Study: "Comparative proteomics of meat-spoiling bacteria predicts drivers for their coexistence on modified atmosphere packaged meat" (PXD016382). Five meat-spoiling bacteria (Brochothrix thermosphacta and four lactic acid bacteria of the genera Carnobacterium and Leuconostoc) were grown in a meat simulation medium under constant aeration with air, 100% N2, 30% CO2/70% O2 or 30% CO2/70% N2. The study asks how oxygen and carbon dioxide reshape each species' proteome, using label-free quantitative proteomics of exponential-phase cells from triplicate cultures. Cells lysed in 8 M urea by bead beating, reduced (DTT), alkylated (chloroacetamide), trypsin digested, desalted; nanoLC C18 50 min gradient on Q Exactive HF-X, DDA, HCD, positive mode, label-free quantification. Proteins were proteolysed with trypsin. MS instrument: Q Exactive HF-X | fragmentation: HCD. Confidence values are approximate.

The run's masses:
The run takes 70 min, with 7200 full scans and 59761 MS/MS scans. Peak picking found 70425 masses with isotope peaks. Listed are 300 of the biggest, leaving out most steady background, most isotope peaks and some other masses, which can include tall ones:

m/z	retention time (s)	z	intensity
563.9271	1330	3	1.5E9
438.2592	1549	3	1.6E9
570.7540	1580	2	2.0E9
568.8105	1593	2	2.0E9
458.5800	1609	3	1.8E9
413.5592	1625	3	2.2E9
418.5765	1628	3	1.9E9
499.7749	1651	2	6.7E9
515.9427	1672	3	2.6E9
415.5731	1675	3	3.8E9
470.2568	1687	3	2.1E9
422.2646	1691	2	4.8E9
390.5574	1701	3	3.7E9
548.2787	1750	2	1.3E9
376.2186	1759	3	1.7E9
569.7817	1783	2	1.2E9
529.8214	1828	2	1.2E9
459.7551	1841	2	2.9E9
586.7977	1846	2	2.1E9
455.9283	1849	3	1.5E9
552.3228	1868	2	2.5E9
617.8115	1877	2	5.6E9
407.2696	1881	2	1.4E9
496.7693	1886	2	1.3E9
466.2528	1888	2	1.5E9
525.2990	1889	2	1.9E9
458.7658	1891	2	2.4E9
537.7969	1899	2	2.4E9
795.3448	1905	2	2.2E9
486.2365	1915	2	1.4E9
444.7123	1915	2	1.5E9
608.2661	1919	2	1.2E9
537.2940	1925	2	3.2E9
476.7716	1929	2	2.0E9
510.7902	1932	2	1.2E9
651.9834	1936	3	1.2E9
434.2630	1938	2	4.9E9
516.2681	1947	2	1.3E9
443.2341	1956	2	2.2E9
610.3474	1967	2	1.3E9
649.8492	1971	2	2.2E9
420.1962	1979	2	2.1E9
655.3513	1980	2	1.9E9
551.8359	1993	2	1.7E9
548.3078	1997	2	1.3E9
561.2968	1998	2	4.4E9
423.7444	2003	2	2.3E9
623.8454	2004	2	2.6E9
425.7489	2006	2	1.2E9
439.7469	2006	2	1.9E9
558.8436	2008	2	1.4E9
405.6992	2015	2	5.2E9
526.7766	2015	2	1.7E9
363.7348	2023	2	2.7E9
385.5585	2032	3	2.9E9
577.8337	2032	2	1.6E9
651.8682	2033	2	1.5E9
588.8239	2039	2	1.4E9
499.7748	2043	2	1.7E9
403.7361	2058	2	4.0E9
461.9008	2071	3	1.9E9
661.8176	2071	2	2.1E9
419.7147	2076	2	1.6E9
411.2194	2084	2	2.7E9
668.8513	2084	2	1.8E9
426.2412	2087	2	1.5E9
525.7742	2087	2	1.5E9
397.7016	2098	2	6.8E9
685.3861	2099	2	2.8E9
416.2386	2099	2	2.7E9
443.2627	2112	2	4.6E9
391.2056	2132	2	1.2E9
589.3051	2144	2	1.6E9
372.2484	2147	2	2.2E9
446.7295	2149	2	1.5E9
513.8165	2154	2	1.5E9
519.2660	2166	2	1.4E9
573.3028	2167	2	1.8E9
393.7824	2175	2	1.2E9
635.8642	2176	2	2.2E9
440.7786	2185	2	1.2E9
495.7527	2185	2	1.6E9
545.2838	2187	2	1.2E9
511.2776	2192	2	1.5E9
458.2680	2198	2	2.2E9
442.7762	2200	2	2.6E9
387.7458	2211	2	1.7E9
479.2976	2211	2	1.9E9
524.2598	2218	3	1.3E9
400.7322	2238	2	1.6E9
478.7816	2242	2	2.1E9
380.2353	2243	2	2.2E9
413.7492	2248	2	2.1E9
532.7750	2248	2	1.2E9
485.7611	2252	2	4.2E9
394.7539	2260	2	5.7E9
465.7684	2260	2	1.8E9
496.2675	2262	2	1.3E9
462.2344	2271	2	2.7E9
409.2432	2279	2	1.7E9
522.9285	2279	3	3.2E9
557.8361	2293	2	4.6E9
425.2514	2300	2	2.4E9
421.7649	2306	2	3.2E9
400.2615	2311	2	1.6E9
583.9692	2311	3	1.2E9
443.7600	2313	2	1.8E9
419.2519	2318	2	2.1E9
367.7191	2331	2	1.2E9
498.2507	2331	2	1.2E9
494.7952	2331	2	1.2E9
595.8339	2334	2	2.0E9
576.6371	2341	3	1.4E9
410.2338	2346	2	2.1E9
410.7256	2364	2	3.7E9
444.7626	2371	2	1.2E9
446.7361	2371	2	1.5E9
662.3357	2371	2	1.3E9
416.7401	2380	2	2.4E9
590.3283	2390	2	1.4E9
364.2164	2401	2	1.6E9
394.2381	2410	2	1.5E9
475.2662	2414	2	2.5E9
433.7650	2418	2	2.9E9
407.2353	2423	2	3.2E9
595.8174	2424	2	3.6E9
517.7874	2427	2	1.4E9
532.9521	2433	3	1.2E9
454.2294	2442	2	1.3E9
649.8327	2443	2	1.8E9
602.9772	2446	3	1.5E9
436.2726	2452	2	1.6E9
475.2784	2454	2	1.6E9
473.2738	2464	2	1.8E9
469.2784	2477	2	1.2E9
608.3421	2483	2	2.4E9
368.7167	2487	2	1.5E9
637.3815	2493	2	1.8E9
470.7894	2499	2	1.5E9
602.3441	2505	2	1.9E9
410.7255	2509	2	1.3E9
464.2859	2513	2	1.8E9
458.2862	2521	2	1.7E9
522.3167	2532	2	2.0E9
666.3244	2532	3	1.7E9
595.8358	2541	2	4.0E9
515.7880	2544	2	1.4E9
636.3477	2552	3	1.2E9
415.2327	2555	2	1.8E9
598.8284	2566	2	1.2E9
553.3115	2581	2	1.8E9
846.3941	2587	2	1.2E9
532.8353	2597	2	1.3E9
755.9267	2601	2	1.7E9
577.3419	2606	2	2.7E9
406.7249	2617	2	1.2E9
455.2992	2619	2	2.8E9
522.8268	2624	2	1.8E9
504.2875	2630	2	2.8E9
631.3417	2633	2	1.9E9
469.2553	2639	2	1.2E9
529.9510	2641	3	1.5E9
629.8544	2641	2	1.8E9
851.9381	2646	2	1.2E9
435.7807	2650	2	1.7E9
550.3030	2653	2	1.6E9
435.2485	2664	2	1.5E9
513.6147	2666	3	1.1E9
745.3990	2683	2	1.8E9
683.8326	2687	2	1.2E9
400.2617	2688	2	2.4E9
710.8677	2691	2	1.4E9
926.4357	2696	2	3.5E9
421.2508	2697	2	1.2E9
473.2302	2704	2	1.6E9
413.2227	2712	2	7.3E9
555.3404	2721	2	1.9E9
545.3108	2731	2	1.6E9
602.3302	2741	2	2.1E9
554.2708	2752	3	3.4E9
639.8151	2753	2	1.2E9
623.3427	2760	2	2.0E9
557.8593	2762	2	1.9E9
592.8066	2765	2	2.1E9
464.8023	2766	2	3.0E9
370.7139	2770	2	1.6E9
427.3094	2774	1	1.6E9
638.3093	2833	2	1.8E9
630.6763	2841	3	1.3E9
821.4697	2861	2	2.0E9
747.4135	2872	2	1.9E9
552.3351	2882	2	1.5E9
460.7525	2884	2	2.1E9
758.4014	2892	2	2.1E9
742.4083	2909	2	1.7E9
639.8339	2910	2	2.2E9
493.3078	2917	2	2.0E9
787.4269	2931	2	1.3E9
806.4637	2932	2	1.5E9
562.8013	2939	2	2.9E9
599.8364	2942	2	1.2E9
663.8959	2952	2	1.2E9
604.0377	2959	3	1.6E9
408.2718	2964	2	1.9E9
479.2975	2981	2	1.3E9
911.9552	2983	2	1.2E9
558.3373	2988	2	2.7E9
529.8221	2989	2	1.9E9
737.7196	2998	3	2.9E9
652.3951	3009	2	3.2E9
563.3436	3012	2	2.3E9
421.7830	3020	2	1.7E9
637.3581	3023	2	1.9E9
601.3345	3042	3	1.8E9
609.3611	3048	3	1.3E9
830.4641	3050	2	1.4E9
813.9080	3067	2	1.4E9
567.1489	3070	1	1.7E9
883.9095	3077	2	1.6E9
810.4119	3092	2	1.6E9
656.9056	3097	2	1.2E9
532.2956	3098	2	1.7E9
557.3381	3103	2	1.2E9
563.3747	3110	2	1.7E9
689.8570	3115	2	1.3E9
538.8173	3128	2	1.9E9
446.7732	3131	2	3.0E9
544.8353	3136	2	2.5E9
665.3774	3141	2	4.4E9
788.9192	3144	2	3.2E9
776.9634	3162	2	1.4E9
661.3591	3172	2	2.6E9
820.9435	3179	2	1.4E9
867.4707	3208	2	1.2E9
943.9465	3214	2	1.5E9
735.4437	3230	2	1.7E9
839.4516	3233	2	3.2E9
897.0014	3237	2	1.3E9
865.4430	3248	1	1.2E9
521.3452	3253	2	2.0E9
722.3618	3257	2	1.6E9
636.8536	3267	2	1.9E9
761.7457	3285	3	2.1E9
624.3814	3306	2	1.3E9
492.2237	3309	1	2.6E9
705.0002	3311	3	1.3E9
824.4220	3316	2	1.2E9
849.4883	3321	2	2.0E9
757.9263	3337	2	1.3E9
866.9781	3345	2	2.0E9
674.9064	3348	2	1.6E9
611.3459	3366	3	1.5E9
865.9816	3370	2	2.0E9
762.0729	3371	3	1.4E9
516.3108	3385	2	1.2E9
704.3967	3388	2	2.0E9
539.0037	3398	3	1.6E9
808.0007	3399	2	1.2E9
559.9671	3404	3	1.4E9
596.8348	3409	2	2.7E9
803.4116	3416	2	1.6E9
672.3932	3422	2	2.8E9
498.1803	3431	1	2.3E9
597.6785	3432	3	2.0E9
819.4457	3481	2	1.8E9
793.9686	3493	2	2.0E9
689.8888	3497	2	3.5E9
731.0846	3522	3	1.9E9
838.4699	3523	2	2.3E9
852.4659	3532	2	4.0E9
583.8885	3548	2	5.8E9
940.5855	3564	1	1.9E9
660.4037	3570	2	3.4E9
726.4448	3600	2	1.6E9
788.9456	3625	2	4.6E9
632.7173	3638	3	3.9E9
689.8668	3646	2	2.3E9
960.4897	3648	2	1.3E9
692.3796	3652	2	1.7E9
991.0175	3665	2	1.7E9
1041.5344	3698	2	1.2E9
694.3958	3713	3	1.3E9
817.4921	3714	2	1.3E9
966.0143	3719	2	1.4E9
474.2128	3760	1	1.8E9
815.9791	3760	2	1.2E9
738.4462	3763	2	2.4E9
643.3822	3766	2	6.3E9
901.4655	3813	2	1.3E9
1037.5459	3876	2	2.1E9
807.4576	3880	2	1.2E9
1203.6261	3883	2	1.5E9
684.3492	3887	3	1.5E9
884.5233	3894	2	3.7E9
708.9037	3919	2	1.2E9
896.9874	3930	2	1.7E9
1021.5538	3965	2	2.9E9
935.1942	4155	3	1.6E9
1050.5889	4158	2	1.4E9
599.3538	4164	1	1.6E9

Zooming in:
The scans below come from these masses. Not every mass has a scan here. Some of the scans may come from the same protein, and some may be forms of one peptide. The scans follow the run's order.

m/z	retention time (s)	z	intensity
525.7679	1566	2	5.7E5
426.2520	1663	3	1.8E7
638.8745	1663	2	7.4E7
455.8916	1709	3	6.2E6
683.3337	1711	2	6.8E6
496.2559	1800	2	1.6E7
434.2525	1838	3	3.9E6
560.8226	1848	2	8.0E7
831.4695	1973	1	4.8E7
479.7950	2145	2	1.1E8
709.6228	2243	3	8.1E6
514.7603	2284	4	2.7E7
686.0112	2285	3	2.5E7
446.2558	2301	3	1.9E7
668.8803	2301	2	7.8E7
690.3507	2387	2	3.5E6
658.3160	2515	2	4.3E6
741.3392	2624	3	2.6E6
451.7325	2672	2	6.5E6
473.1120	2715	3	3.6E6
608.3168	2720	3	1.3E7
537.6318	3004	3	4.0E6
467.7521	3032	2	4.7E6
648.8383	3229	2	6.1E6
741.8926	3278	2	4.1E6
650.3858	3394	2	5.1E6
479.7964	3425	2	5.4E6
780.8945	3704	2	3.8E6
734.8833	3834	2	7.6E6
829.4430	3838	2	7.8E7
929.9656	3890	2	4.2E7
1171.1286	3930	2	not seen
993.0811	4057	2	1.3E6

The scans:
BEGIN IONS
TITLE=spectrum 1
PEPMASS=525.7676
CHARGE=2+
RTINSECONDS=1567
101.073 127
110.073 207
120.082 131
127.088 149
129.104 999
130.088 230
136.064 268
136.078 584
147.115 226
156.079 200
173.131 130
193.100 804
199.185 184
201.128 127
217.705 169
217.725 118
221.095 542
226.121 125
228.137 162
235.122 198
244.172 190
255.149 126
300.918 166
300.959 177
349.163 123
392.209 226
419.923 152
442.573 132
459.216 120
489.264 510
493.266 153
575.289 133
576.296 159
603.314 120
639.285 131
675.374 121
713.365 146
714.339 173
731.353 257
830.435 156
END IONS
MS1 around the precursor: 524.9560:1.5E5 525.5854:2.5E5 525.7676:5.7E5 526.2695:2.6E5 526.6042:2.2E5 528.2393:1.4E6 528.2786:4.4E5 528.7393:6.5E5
Fragment matches: {"imm. Q": 101.07, "imm. H": 110.07, "imm. Y": 136.08, "y1": 156.08, "a2": 193.10, "b2": 221.10, "VQ internal": 228.14, "PH internal": 235.12, "y2": 255.15, "y3": 392.21, "y4": 489.26, "y5": 603.31, "y6-NH3": 714.34, "y7": 830.44}
Possible peptides:
1. GYVQNPHVH - near certain, 99%

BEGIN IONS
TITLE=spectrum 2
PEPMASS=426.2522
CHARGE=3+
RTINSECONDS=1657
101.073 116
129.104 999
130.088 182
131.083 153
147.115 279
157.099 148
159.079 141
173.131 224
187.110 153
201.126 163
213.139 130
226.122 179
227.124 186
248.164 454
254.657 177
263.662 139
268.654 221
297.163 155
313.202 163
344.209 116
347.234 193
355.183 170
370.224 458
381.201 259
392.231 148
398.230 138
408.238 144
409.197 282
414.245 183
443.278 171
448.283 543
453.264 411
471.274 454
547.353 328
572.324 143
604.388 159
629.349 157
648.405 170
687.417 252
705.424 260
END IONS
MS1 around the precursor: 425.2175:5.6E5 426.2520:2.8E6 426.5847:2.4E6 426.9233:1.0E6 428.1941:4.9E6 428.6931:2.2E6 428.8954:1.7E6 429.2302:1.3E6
Fragment matches: {"y1-H2O": 129.10, "y1-NH3": 130.09, "GT-CO internal": 131.08, "y1": 147.12, "GV internal": 157.10, "GT internal": 159.08, "TV-CO internal": 173.13, "TV internal": 201.13, "y2": 248.16, "b3": 313.20, "y7-H2O++": 344.21, "y3": 347.23, "b4": 370.22, "a5": 443.28, "y4": 448.28, "b5-H2O": 453.26, "b5": 471.27, "y5": 547.35, "b6": 572.32, "b7": 629.35, "y6": 648.41, "y7-H2O": 687.42, "y7": 705.42}
Possible peptides:
1. RGVGTTGTVTVTK - near certain, 99%

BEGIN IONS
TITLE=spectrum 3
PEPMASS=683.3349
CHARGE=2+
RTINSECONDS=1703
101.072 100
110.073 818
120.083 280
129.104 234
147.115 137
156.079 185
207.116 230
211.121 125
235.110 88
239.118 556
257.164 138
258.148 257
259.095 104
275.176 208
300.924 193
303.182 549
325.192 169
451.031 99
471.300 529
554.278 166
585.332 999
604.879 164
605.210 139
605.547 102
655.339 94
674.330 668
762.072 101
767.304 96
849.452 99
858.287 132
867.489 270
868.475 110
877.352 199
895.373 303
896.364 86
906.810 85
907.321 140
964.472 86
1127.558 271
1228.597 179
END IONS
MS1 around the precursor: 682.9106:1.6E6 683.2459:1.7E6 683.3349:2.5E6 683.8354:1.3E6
Fragment matches: {"y1": 147.12, "b2": 259.10, "y10++": 554.28, "prec-H2O++": 674.33}
Possible peptides:
1. EEIDDSSIDSKK - toss-up, 60%

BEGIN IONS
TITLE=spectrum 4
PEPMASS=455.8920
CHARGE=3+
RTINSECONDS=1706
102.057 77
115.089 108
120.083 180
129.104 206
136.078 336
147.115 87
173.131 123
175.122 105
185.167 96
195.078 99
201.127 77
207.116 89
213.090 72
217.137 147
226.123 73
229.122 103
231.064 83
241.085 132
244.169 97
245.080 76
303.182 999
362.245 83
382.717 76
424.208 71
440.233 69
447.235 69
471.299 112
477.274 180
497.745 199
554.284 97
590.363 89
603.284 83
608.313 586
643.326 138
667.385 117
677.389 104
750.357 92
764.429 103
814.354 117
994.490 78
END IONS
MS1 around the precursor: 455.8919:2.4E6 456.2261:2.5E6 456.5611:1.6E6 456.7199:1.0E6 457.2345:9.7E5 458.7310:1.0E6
Fragment matches: {"a1": 102.06, "y1-H2O": 129.10, "y1": 147.12, "b2-H2O": 241.09, "y3": 362.25, "y7++": 382.72, "y8++": 440.23, "y4": 477.27, "y9++": 497.75, "y10++": 554.28, "y5": 590.36, "y6": 677.39, "y7": 764.43, "y9": 994.49}
Possible peptides:
1. EEIDDSSIDSKK - near certain, 99%

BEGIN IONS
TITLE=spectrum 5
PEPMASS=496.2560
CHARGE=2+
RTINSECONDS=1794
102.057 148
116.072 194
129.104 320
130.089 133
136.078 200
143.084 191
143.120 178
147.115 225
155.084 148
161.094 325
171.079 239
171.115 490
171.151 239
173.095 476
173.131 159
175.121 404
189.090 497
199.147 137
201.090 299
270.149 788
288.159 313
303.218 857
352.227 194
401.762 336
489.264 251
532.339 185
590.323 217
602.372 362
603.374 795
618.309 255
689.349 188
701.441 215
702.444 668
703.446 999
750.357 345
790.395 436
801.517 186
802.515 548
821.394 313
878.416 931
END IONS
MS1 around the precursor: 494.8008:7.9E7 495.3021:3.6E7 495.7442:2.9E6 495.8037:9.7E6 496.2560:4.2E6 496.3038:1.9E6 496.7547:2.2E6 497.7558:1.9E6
Fragment matches: {"y1-H2O": 129.10, "y1-NH3": 130.09, "a2": 143.12, "y1": 147.12, "b2": 171.12, "y5": 590.32, "y6": 750.36, "y7": 821.39, "y8": 878.42}
Possible peptides:
1. LGAC[+57.0215]NN[+0.9840]TLK - toss-up, 50%
2. LGAC[+57.0215]N[+0.9840]NTLK - toss-up, 50%
Positional isomers that this scan does not fully resolve.

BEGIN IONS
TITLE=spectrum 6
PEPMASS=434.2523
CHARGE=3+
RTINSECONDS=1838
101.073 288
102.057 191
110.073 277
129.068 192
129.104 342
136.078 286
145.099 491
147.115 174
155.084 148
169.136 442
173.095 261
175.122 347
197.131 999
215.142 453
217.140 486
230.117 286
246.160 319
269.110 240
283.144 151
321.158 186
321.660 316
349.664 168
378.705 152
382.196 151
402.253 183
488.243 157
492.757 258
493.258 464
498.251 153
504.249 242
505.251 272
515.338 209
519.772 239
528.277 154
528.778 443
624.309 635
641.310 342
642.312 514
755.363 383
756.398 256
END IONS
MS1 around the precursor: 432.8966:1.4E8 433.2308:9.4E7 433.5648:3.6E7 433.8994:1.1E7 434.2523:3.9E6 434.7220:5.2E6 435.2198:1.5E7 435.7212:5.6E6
Fragment matches: {"a2": 145.10, "b2-H2O": 155.08, "b2": 173.10, "y1": 175.12, "y3": 402.25, "y4": 515.34}
Possible peptides:
1. TAEQDKIIVQR - very likely, 90%

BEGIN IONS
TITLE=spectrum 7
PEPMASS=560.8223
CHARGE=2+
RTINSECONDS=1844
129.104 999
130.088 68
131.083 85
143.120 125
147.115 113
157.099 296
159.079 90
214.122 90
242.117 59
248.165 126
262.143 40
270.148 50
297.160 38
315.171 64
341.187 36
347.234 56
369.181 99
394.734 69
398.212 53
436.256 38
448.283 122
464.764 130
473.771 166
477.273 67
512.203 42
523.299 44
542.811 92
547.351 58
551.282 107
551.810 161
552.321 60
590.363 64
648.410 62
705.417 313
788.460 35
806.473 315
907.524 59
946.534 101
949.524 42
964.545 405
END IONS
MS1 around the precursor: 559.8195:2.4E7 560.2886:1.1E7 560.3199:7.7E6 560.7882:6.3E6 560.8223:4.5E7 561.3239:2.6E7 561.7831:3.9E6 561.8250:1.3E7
Against scan 2, the neutral mass is about 156.10 Da lighter. Shared peaks include that scan's y1, y2, y3, y4 and y5. Moved by the same mass: scan 2's b3 to 157.10 (b2 here), b4 to 214.12 (b3 here), b5 to 315.17 (b4 here).
Fragment matches: {"a2": 129.10, "y1-NH3": 130.09, "GT-CO internal": 131.08, "y1": 147.12, "b2": 157.10, "GT internal": 159.08, "b3": 214.12, "y2": 248.17, "b4-H2O": 297.16, "b4": 315.17, "y3": 347.23, "y8-H2O++": 394.73, "b5-H2O": 398.21, "y4": 448.28, "y10-H2O++": 473.77, "y5": 547.35, "y8-H2O": 788.46, "y8": 806.47, "y9": 907.52, "y10-H2O": 946.53, "y10": 964.55}
Possible peptides:
1. GVGTTGTVTVTK - near certain, 99%

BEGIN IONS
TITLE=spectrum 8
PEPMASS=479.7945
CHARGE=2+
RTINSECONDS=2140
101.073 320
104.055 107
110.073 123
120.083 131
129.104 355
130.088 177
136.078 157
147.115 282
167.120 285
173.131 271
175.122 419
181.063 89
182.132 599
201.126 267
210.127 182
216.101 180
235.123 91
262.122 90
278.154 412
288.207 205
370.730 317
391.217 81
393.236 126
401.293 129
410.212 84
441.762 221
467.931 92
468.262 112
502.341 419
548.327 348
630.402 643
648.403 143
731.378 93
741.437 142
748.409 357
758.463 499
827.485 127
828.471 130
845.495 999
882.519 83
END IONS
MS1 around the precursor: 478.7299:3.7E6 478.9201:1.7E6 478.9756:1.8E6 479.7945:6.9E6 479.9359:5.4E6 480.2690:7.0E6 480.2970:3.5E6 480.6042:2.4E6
Fragment matches: {"imm. Q": 101.07, "a2": 173.13, "y1": 175.12, "b2": 201.13, "SQ internal": 216.10, "y2": 288.21, "y6-H2O++": 370.73, "y3": 401.29, "y4": 502.34, "y5": 630.40, "y6-NH3": 741.44, "y6": 758.46, "y7-H2O": 827.49, "y7-NH3": 828.47, "y7": 845.50}
Possible peptides:
1. ISQQTLIR - near certain, 99%

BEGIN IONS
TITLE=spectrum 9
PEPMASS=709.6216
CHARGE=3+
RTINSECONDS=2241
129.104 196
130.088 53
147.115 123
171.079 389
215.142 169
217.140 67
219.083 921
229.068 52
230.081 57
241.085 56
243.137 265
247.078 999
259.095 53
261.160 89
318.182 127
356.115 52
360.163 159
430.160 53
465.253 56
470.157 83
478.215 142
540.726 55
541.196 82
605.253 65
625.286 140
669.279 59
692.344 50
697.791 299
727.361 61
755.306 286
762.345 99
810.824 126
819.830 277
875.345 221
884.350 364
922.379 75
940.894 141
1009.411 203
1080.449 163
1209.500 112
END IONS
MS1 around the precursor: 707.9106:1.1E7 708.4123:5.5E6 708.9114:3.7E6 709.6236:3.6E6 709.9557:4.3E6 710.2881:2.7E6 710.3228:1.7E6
Fragment matches: {"y1-H2O": 129.10, "y1-NH3": 130.09, "y1": 147.12, "IE-CO internal": 215.14, "a2": 219.08, "b2-H2O": 229.07, "DGG internal": 230.08, "EE-H2O internal": 241.09, "IE internal": 243.14, "b2": 247.08, "EE internal": 259.10, "y2": 261.16, "y3": 318.18, "b3": 360.16, "y4": 478.22, "y9++": 540.73, "y10++": 605.25, "y5": 625.29, "y12++": 669.28, "y13++": 697.79, "y14++": 755.31, "y6": 762.35, "y15-H2O++": 810.82, "y15++": 819.83, "y16-H2O++": 875.35, "y16++": 884.35, "y7": 922.38, "y17++": 940.89, "y8": 1009.41, "y9": 1080.45, "y10": 1209.50}
Possible peptides:
1. DMIEEDGGAEASC[+57.0215]HFC[+57.0215]GNK - near certain, 99%

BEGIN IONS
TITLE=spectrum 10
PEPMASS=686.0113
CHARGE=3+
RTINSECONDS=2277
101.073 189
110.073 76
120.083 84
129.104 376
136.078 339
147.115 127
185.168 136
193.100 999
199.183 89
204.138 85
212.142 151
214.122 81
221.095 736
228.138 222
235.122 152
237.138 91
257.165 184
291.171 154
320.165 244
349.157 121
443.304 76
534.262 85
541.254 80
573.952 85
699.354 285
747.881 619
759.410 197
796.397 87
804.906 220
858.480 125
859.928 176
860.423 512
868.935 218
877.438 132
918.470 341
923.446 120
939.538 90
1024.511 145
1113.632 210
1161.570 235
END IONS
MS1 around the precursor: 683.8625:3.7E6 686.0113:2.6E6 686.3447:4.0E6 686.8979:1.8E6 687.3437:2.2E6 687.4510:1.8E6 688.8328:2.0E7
Fragment matches: {"imm. Q": 101.07, "imm. H": 110.07, "imm. F": 120.08, "y1-H2O": 129.10, "imm. Y": 136.08, "y1": 147.12, "a2": 193.10, "y2": 204.14, "b2": 221.10, "VQ internal": 228.14, "PH internal": 235.12, "HV internal": 237.14, "y3": 291.17, "b3": 320.17, "y5": 534.26, "y12++": 699.35, "y13++": 747.88, "y14++": 804.91, "y15-H2O++": 859.93, "y15-NH3++": 860.42, "y15++": 868.94, "y8": 877.44, "y16++": 918.47, "y9": 1024.51, "y10": 1161.57}
Possible peptides:
1. GYVQNPHVHFTELNESGK - near certain, 99%

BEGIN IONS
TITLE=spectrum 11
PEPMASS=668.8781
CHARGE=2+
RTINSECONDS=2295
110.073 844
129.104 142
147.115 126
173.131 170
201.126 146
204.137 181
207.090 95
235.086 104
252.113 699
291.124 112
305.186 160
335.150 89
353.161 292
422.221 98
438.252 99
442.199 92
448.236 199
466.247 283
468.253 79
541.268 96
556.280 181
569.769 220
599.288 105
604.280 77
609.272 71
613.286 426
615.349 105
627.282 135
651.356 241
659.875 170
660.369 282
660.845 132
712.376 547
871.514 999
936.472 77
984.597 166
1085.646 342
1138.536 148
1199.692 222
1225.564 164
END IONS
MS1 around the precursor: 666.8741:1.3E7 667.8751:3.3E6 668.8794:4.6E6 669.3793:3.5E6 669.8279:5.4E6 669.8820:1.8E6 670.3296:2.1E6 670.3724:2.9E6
Fragment matches: {"imm. H": 110.07, "VT-CO internal": 173.13, "VT internal": 201.13, "b2-NH3": 235.09, "b2": 252.11, "b3-H2O": 335.15, "b3": 353.16, "a4": 438.25, "b4-H2O": 448.24, "b4": 466.25, "prec-H2O++": 659.88, "prec-NH3++": 660.37, "y9": 871.51, "y10": 984.60, "y11": 1085.65, "y12": 1199.69}
Possible peptides:
1. HNTLPVTSAALGR - very likely, 90%

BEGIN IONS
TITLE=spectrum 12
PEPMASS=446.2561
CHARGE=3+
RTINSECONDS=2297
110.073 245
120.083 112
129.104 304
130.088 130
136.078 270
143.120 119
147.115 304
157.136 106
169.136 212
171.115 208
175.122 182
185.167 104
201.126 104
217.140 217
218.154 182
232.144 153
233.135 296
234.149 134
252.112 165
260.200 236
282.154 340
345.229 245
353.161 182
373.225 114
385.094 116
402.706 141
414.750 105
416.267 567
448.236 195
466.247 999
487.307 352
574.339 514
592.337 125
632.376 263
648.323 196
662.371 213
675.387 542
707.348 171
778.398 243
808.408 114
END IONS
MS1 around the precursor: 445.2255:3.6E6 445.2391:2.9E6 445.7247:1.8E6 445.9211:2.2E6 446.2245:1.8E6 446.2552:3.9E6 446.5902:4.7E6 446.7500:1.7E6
Same neutral mass as scan 11, in a different charge state and at about the same time. Shared peaks include that scan's b2, b3 and b4.
Fragment matches: {"imm. H": 110.07, "LG-CO internal": 143.12, "LG internal": 171.12, "y1": 175.12, "VT internal": 201.13, "y2": 232.14, "b2": 252.11, "b5++": 282.15, "y3": 345.23, "b3": 353.16, "y4": 416.27, "b4-H2O": 448.24, "b4": 466.25, "y5": 487.31, "y6": 574.34, "b6": 662.37, "y7": 675.39}
Possible peptides:
1. HNTLPVTSAALGR - near certain, 99%

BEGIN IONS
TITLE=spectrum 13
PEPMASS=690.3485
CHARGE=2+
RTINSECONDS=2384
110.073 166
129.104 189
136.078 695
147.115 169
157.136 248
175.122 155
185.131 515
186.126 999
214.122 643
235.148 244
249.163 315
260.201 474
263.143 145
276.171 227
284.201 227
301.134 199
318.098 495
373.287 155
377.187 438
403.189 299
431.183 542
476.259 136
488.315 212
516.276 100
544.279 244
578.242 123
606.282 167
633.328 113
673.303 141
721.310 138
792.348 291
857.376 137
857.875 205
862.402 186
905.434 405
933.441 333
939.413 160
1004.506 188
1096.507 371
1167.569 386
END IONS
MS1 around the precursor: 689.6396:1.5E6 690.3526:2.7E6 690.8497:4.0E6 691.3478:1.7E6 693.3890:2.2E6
Fragment matches: {"imm. Y": 136.08, "a2": 157.14, "y1": 175.12, "b2": 185.13, "b3": 284.20, "y5": 633.33, "y7": 862.40, "y8": 933.44, "y9": 1096.51}
Possible peptides:
1. ALVYANDSEEIR - very likely, 90%

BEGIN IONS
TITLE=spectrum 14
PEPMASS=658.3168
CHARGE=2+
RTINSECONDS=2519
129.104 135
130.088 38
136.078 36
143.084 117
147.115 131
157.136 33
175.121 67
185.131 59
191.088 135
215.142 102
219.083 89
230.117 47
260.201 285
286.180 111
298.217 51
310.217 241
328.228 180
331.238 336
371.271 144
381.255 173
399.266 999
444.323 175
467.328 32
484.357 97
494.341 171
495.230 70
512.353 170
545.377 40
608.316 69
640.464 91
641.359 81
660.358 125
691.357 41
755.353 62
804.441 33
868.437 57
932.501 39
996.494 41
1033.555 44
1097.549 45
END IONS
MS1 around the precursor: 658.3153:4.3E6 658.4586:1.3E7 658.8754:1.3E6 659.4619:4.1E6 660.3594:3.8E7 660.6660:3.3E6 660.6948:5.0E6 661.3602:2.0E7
Fragment matches: {"y1-H2O": 129.10, "y1-NH3": 130.09, "y1": 147.12, "a2": 191.09, "b2": 219.08, "y5": 495.23, "y6": 608.32, "y7-CH4SO": 691.36, "y7": 755.35, "y8-CH4SO": 804.44, "y8": 868.44, "y10-CH4SO": 932.50, "y10": 996.49, "y11-CH4SO": 1033.56, "y11": 1097.55}
Possible peptides:
1. SMTGALM[+15.9949]LGM[+15.9949]SGK - very likely, 90%

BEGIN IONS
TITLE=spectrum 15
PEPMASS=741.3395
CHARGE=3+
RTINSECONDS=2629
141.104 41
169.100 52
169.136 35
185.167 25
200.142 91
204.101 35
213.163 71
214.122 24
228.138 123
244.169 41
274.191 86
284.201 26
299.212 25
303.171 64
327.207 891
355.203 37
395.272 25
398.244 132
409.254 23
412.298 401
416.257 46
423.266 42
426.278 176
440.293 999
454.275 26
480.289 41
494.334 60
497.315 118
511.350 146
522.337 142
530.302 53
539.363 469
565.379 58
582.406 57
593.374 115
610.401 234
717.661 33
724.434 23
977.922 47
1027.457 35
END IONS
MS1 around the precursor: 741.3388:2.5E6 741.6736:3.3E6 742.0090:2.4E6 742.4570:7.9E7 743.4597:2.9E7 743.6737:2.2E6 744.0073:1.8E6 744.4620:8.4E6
Fragment matches: {"a2": 141.10, "b2": 169.10, "y2": 244.17, "y18++": 977.92, "y19++": 1027.46}
Possible peptides:
1. APVDASEVHGETGMDGYDFPK - toss-up, 60%

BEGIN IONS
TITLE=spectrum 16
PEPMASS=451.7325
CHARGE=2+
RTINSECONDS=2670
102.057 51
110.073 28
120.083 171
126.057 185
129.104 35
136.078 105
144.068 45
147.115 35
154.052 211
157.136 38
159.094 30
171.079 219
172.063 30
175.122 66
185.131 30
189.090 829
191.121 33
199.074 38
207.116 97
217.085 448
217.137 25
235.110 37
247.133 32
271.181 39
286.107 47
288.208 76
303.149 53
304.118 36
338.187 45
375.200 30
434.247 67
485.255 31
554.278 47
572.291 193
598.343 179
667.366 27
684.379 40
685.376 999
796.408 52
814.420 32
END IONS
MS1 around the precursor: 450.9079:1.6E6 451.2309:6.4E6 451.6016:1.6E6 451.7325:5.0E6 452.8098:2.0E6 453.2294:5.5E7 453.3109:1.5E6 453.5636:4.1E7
Fragment matches: {"imm. E": 102.06, "imm. F": 120.08, "imm. Y": 136.08, "a2": 189.09, "b2-H2O": 199.07, "SF-CO internal": 207.12, "b2": 217.09, "SF internal": 235.11, "y2-NH3": 271.18, "b3-H2O": 286.11, "y2": 288.21, "b3": 304.12, "y3-NH3": 434.25, "SFYR internal": 554.28, "y4": 598.34, "y5-H2O": 667.37, "y5": 685.38, "y6-H2O": 796.41, "y6": 814.42}
Possible peptides:
1. SESFYRL picked at isotope +1 - very likely, 95%

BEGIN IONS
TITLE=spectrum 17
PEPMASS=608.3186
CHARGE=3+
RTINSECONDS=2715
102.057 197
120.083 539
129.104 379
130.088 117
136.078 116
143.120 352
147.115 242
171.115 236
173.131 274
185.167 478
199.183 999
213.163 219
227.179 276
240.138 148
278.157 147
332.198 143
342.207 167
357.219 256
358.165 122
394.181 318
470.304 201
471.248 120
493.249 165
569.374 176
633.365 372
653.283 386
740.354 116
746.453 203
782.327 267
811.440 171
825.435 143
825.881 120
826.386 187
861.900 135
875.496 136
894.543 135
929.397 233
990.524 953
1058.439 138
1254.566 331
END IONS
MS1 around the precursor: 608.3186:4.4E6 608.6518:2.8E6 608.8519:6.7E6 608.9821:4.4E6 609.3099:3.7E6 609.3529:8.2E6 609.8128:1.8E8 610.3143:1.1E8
Fragment matches: {"imm. E": 102.06, "imm. F": 120.08, "y1-H2O": 129.10, "y1-NH3": 130.09, "y1": 147.12, "a2": 185.17, "b2": 213.16, "b3": 342.21, "EKV internal": 357.22, "y3": 394.18, "b4": 470.30, "y4": 493.25, "b5": 569.37, "y5": 653.28, "y6": 782.33, "b8": 894.54, "y7": 929.40, "y8": 1058.44, "y10": 1254.57}
Possible peptides:
1. VLEKVPVEFEC[+57.0215]VC[+57.0215]SK - near certain, 99%
Likely interfering peptide: LIDELSTINAK (2+, m/z 608.85): b2 227.18, y3 332.20, b4 471.25, y6 633.37, y7 746.45, y8 875.50, y9 990.52

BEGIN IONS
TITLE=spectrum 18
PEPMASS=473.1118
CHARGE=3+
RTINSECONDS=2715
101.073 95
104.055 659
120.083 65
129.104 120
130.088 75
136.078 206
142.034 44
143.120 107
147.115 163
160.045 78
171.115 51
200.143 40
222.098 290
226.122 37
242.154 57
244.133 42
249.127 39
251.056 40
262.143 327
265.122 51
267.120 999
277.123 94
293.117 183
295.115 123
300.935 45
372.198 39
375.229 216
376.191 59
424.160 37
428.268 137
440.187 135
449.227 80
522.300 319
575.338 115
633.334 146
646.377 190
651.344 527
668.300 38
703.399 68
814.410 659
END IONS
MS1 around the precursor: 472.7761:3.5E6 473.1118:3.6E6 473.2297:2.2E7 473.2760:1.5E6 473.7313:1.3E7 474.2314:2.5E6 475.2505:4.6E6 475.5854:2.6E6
Fragment matches: no ion series assigned
Possible peptides: no confident match

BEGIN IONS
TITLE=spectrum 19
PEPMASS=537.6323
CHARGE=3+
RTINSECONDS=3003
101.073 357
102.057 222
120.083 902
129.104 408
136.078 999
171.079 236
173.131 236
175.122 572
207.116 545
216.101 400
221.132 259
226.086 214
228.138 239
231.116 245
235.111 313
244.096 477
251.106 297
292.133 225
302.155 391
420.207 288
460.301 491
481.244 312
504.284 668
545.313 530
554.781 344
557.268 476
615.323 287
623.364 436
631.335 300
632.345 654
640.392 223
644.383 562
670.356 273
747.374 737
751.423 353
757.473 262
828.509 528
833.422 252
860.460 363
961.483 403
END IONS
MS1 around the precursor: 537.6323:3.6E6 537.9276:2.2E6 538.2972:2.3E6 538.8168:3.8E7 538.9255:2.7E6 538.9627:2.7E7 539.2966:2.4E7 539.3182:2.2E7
Fragment matches: {"imm. Q": 101.07, "imm. E": 102.06, "imm. F": 120.08, "imm. Y": 136.08, "y1": 175.12, "b4": 460.30, "y4": 504.28, "y5-NH3": 615.32, "b5": 623.36, "y5": 632.35, "y6": 747.37, "b6": 751.42, "y7": 860.46}
Possible peptides:
1. KALFYQLDQSLER - near certain, 99%
Likely interfering peptide: NETSAFGAYLHMGGR (3+, m/z 537.59): b2 244.10, y4 420.21, y5 557.27, y6 670.36, y7 833.42, y9 961.48

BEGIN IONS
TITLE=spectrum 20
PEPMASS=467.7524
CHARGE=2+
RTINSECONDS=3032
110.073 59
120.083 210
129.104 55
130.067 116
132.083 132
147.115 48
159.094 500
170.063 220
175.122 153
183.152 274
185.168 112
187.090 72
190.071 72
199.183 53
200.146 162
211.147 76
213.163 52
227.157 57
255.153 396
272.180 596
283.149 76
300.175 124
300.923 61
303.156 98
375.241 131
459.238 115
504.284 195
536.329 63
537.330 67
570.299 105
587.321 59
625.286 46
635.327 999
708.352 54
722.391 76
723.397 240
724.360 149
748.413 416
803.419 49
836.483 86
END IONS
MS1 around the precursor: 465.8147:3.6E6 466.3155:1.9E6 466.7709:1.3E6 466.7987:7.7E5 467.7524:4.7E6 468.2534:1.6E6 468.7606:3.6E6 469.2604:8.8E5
Fragment matches: {"imm. W": 159.09, "y1": 175.12, "a2": 272.18, "b2": 300.18, "y3": 375.24, "prec-NH3++": 459.24, "y4": 504.28, "y5": 635.33, "y6": 748.41}
Possible peptides:
1. WLMESLR - near certain, 99%

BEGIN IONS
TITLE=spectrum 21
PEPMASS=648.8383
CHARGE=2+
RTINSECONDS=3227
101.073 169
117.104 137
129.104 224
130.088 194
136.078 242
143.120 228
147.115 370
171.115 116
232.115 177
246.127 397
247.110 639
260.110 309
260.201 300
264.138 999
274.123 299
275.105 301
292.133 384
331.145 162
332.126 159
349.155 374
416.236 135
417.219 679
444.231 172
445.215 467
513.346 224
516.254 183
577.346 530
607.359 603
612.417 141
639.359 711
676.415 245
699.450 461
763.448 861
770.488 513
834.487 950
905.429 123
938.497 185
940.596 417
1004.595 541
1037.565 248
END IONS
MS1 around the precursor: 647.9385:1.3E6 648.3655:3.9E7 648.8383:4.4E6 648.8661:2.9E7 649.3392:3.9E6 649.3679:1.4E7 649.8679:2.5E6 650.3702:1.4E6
Fragment matches: {"y1-NH3": 130.09, "y1": 147.12, "a2": 232.12, "b2": 260.11, "y5-H2O": 577.35, "y8": 938.50, "y9": 1037.57}
Possible peptides:
1. VC[+57.0215]VDIDSTLFK - very likely, 90%

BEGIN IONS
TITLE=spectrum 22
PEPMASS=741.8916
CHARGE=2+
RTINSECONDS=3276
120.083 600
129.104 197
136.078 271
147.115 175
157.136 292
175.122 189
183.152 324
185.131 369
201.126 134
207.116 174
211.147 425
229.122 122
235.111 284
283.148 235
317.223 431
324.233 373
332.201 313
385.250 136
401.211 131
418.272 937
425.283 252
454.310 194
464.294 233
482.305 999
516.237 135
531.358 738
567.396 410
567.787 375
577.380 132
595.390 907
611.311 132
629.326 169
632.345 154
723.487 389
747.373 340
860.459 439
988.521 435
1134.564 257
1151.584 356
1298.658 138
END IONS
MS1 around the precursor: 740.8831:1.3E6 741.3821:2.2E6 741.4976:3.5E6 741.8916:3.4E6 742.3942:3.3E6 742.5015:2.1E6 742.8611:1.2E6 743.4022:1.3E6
Against scan 19, the neutral mass is about 128.11 Da lighter. The peaks in common include that scan's y1, y5, y6 and y7. Shifted by that mass: that scan's b4 to 332.20 (b3 here).
Fragment matches: {"imm. F": 120.08, "imm. Y": 136.08, "a2": 157.14, "y1": 175.12, "b2": 185.13, "b3": 332.20, "y9-NH3++": 567.79, "y5": 632.35, "y6": 747.37, "y7": 860.46, "y8": 988.52, "y9-NH3": 1134.56, "y9": 1151.58, "y10": 1298.66}
Possible peptides:
1. ALFYQLDQSLER - near certain, 99%

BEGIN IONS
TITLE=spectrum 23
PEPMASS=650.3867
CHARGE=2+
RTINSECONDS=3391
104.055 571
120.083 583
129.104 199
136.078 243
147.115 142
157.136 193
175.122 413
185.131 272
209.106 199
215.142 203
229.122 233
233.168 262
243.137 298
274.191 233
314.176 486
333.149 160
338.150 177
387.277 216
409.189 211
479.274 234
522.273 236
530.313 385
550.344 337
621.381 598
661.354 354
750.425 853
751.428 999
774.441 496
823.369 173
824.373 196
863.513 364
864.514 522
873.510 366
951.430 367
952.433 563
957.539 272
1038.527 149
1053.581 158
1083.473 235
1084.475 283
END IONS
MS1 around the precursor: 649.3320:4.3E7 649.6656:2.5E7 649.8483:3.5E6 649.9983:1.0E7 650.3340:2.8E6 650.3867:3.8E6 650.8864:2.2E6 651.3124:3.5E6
Fragment matches: {"imm. M": 104.06, "a2": 157.14, "y1": 175.12, "b2": 185.13, "b3": 314.18, "y6": 530.31, "y7": 661.35, "y8": 774.44, "y9": 873.51}
Possible peptides:
1. IAEIVLMGGALGR - near certain, 99%
Likely interfering peptide: AHEALGEDAGMIEAYLVR (3+, m/z 649.00): b2 209.11, y2 274.19, b3 338.15, y3 387.28, b4 409.19, b5 522.27, y4 550.34, y5 621.38, y6 750.43, b8 823.37, y7 863.51, b10 951.43

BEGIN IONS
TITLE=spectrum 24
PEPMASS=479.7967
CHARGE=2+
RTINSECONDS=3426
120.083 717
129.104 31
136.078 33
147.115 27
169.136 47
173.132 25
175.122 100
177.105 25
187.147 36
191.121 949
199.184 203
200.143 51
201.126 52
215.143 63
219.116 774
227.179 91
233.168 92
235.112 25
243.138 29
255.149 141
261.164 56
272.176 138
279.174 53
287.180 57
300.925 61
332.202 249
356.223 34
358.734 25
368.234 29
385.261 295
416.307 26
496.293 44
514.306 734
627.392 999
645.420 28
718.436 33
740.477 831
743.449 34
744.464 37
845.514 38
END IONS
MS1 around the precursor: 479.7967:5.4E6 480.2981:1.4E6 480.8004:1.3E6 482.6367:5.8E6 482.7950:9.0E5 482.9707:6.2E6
Fragment matches: {"imm. F": 120.08, "y1": 175.12, "a2": 191.12, "LL-CO internal": 199.18, "LE-CO internal": 215.14, "b2": 219.12, "LL internal": 227.18, "FL-CO internal": 233.17, "LE internal": 243.14, "y2-NH3": 255.15, "FL internal": 261.16, "y2": 272.18, "b3": 332.20, "LLE internal": 356.22, "y3-NH3": 368.23, "y3": 385.26, "y4-H2O": 496.29, "y4": 514.31, "y5": 627.39, "y6": 740.48}
Possible peptides:
1. AFLLELPR - near certain, 99%

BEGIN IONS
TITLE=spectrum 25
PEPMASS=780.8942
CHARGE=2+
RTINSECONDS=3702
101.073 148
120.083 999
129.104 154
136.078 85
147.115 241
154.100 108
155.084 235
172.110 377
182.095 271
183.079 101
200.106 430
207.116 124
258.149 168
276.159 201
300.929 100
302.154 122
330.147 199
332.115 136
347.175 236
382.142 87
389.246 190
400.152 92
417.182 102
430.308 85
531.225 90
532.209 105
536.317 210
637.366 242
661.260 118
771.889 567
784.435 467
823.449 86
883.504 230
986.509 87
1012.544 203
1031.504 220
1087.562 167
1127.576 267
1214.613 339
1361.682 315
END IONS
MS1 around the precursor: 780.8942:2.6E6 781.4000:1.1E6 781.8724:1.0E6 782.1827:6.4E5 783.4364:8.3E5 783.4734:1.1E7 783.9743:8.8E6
Fragment matches: {"a1": 101.07, "imm. F": 120.08, "y1-H2O": 129.10, "y1": 147.12, "a2": 172.11, "b2-H2O": 182.10, "b2-NH3": 183.08, "b2": 200.11, "y2-H2O": 258.15, "y2": 276.16, "b3-NH3": 330.15, "SDE internal": 332.12, "b3": 347.18, "y3": 389.25, "b4-NH3": 417.18, "b5-H2O": 531.23, "b5-NH3": 532.21, "y4": 536.32, "y5": 637.37, "b6-NH3": 661.26, "prec-H2O++": 771.89, "y6": 784.44, "y7": 883.50, "y8": 1012.54, "y9": 1127.58, "y10": 1214.61, "y11": 1361.68}
Possible peptides:
1. QAFSDEVFTFLEK - near certain, 99%

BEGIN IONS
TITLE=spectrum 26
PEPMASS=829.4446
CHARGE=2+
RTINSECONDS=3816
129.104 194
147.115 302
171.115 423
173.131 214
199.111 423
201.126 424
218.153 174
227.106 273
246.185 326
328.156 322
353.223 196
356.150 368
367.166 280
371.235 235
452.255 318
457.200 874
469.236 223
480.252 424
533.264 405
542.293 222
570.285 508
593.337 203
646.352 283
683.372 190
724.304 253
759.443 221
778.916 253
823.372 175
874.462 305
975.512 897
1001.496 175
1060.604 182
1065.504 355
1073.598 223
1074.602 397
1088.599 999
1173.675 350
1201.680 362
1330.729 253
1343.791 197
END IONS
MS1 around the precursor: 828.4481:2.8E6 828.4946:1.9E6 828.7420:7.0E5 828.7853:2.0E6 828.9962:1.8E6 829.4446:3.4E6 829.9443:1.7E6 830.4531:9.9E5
Fragment matches: {"y1-H2O": 129.10, "y1": 147.12, "a2": 171.12, "b2": 199.11, "PE internal": 227.11, "y2": 246.19, "b3": 328.16, "PEE internal": 356.15, "b4": 457.20, "PEEI internal": 469.24, "y5": 533.26, "a5": 542.29, "b5": 570.29, "y6": 646.35, "b6": 683.37, "y7": 759.44, "y14++": 778.92, "y8": 874.46, "y9": 975.51, "y10": 1088.60, "y11": 1201.68, "y12": 1330.73}
Possible peptides:
1. TPEEILTDILGDDVK - near certain, 99%

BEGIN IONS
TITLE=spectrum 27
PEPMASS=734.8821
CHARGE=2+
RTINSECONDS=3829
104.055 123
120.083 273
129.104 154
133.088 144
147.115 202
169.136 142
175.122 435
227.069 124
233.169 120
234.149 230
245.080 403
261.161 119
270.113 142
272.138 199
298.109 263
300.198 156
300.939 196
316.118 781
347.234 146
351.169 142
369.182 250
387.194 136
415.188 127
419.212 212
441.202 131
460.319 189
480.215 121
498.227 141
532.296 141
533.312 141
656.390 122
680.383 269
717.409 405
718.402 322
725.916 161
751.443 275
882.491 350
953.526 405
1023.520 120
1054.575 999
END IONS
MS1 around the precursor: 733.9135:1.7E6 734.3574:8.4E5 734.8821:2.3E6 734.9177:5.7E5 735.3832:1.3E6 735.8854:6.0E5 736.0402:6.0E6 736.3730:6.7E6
Fragment matches: {"imm. M": 104.06, "y1-H2O": 129.10, "y1": 147.12, "b2-H2O": 227.07, "y2": 234.15, "b2": 245.08, "b3-H2O": 298.11, "b3": 316.12, "y3": 347.23, "a4": 387.19, "b4": 415.19, "y4": 460.32, "b5-H2O": 498.23, "y6": 751.44, "y7": 882.49, "y8": 953.53, "y9": 1054.58}
Possible peptides:
1. EDAVTAMYQLLSK - near certain, 99%

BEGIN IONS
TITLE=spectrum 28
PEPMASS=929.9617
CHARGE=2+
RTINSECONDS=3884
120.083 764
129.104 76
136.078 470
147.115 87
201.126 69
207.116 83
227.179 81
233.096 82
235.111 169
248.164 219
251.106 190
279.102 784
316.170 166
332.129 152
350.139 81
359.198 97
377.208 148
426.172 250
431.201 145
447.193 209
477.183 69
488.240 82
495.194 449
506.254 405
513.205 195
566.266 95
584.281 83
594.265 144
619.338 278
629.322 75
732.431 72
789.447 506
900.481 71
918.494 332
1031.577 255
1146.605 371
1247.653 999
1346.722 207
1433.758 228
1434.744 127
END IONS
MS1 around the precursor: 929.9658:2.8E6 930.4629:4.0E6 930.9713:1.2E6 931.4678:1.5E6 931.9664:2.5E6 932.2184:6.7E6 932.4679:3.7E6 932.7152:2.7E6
Fragment matches: {"imm. F": 120.08, "y1-H2O": 129.10, "imm. Y": 136.08, "y1": 147.12, "VT internal": 201.13, "FS-CO internal": 207.12, "LI internal": 227.18, "FS internal": 235.11, "y2": 248.16, "a2": 251.11, "b2": 279.10, "DFS-H2O internal": 332.13, "DFS internal": 350.14, "y3-H2O": 359.20, "y3": 377.21, "b3": 426.17, "y4-H2O": 488.24, "b4-H2O": 495.19, "y4": 506.25, "b4": 513.21, "b5-H2O": 594.27, "y5": 619.34, "y6": 732.43, "y7": 789.45, "y8-H2O": 900.48, "y8": 918.49, "y9": 1031.58, "y10": 1146.61, "y11": 1247.65, "y12": 1346.72, "y13": 1433.76}
Possible peptides:
1. YDFSVTDLEGLIEETK - near certain, 99%

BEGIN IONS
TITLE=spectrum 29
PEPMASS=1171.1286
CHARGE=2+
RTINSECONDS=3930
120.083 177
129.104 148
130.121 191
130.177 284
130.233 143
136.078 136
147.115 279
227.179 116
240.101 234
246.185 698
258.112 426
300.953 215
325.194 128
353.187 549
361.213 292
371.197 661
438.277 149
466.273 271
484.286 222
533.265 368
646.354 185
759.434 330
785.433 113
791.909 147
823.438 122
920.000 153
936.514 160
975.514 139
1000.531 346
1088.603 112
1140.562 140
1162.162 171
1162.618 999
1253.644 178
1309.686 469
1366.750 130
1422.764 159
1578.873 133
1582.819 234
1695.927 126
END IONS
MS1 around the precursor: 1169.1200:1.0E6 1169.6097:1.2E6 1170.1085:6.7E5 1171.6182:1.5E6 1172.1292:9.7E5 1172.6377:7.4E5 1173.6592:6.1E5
Relative to scan 26, the neutral mass is about 683.37 Da heavier. Recurring here: that scan's y1, y2, y5, y6, y7, y9 and y10. Shifted by that mass: scan 26's b4 to 1140.56 (b10 here), b5 to 1253.64 (b11 here), b6 to 1366.75 (b12 here).
Fragment matches: {"y1-H2O": 129.10, "y1": 147.12, "b2": 227.18, "y2": 246.19, "y3": 361.21, "y5": 533.27, "y6": 646.35, "y7": 759.43, "b7": 785.43, "b14++": 791.91, "y9": 975.51, "y18++": 1000.53, "y10": 1088.60, "b10": 1140.56, "prec-NH3++": 1162.62, "b11": 1253.64, "b12": 1366.75, "b14": 1582.82}
Possible peptides:
1. LIDEGRTPEEILTDILGDDVK - near certain, 99%

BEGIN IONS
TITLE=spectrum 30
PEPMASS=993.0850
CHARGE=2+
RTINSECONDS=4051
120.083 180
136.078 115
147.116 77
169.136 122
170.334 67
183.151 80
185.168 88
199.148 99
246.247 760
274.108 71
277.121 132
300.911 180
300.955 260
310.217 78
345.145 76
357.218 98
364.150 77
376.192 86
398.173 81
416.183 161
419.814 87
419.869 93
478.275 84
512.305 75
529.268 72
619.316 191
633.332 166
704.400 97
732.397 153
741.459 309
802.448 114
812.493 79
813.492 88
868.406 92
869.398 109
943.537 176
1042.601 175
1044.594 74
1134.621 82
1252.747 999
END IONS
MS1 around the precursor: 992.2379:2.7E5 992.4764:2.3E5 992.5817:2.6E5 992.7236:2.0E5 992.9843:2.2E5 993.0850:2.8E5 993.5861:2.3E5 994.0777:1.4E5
Fragment matches: {"imm. F": 120.08, "y1": 147.12, "b2": 199.15, "ESG internal": 274.11, "PIV internal": 310.22, "VFE internal": 376.19, "b6": 619.32, "a7": 704.40, "b7": 732.40, "y7": 741.46, "y8": 812.49, "y8 iso1": 813.49, "y9": 943.54, "y10": 1042.60, "y12": 1252.75}
Possible peptides:
1. VVFESGLPIVMAPLDVGLK picked at isotope +1 - very likely, 90%

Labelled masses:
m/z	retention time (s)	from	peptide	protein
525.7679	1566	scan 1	GYVQNPHVH	hslO
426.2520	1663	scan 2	RGVGTTGTVTVTK	hslO
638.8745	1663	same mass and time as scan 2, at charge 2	RGVGTTGTVTVTK	hslO
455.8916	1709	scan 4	EEIDDSSIDSKK	DUF2197 domain-containing protein (A0A291KDZ4)
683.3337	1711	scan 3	EEIDDSSIDSKK (uncertain)	DUF2197 domain-containing protein (A0A291KDZ4), if the peptide is right
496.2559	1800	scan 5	LGAC[+57.0215]NN[+0.9840]TLK (site uncertain)	SERPINC1 of Bos taurus, a contaminant
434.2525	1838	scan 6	TAEQDKIIVQR	Aldo/keto reductase (A0A1D2KZR4)
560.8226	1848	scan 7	GVGTTGTVTVTK	hslO
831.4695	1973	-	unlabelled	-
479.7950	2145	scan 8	ISQQTLIR	DUF2197 domain-containing protein (A0A291KDZ4)
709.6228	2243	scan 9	DMIEEDGGAEASC[+57.0215]HFC[+57.0215]GNK	hslO
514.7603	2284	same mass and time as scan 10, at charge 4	GYVQNPHVHFTELNESGK	hslO
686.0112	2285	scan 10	GYVQNPHVHFTELNESGK	hslO
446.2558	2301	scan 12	HNTLPVTSAALGR	hslO
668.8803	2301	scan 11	HNTLPVTSAALGR	hslO
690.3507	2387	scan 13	ALVYANDSEEIR	Ribonucleoside hydrolase RihC (A0A1D2KV14)
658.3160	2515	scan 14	SMTGALM[+15.9949]LGM[+15.9949]SGK	hslO
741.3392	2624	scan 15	APVDASEVHGETGMDGYDFPK (uncertain)	Ribonucleoside hydrolase RihC (A0A1D2KV14), if the peptide is right
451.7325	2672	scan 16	SESFYRL picked at isotope +1	DUF2197 domain-containing protein (A0A291KDZ4)
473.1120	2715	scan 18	unlabelled	-
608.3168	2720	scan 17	VLEKVPVEFEC[+57.0215]VC[+57.0215]SK	hslO
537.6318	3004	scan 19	KALFYQLDQSLER	Aldo/keto reductase (A0A1D2KZR4)
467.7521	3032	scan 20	WLMESLR	Ribonucleoside hydrolase RihC (A0A1D2KV14)
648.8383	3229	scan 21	VC[+57.0215]VDIDSTLFK	Ribonucleoside hydrolase RihC (A0A1D2KV14)
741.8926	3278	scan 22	ALFYQLDQSLER	Aldo/keto reductase (A0A1D2KZR4)
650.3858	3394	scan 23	IAEIVLMGGALGR	Ribonucleoside hydrolase RihC (A0A1D2KV14)
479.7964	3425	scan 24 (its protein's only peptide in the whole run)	AFLLELPR	hisZ (rests on one peptide)
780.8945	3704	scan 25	QAFSDEVFTFLEK	trpA
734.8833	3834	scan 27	EDAVTAMYQLLSK	Ribonucleoside hydrolase RihC (A0A1D2KV14)
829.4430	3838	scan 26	TPEEILTDILGDDVK	hslO
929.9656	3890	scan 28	YDFSVTDLEGLIEETK	hslO
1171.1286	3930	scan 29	LIDEGRTPEEILTDILGDDVK	hslO
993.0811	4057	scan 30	VVFESGLPIVMAPLDVGLK picked at isotope +1	Ribonucleoside hydrolase RihC (A0A1D2KV14)

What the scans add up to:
- Scans 1, 2, 7, 9, 10, 11, 12, 14, 17, 26, 28 and 29: 11 peptides of 33 kDa chaperonin (hslO, A0A1D2KFB8). These scans cover residues 33-58, 88-105, 110-122, 206-241 and 258-292 of its 294 residues.
- Scans 4, 8 and 16: 3 peptides of DUF2197 domain-containing protein (CNY62_02300, A0A291KDZ4). These scans cover residues 18-29, 47-54 and 67-73 of its 73 residues. Scan 3 may belong here too.
- Scans 6, 19 and 22: 3 peptides of Aldo/keto reductase (CNY62_11920, A0A1D2KZR4). These scans cover residues 105-117 and 245-255 of its 326 residues.
- Scans 13, 20, 21, 23, 27 and 30: 6 peptides of Ribonucleoside hydrolase RihC (CNY62_00340, A0A1D2KV14). These scans cover residues 103-115, 145-157, 177-207, 285-295 and 297-303 of its 305 residues. Scan 15 may belong here too.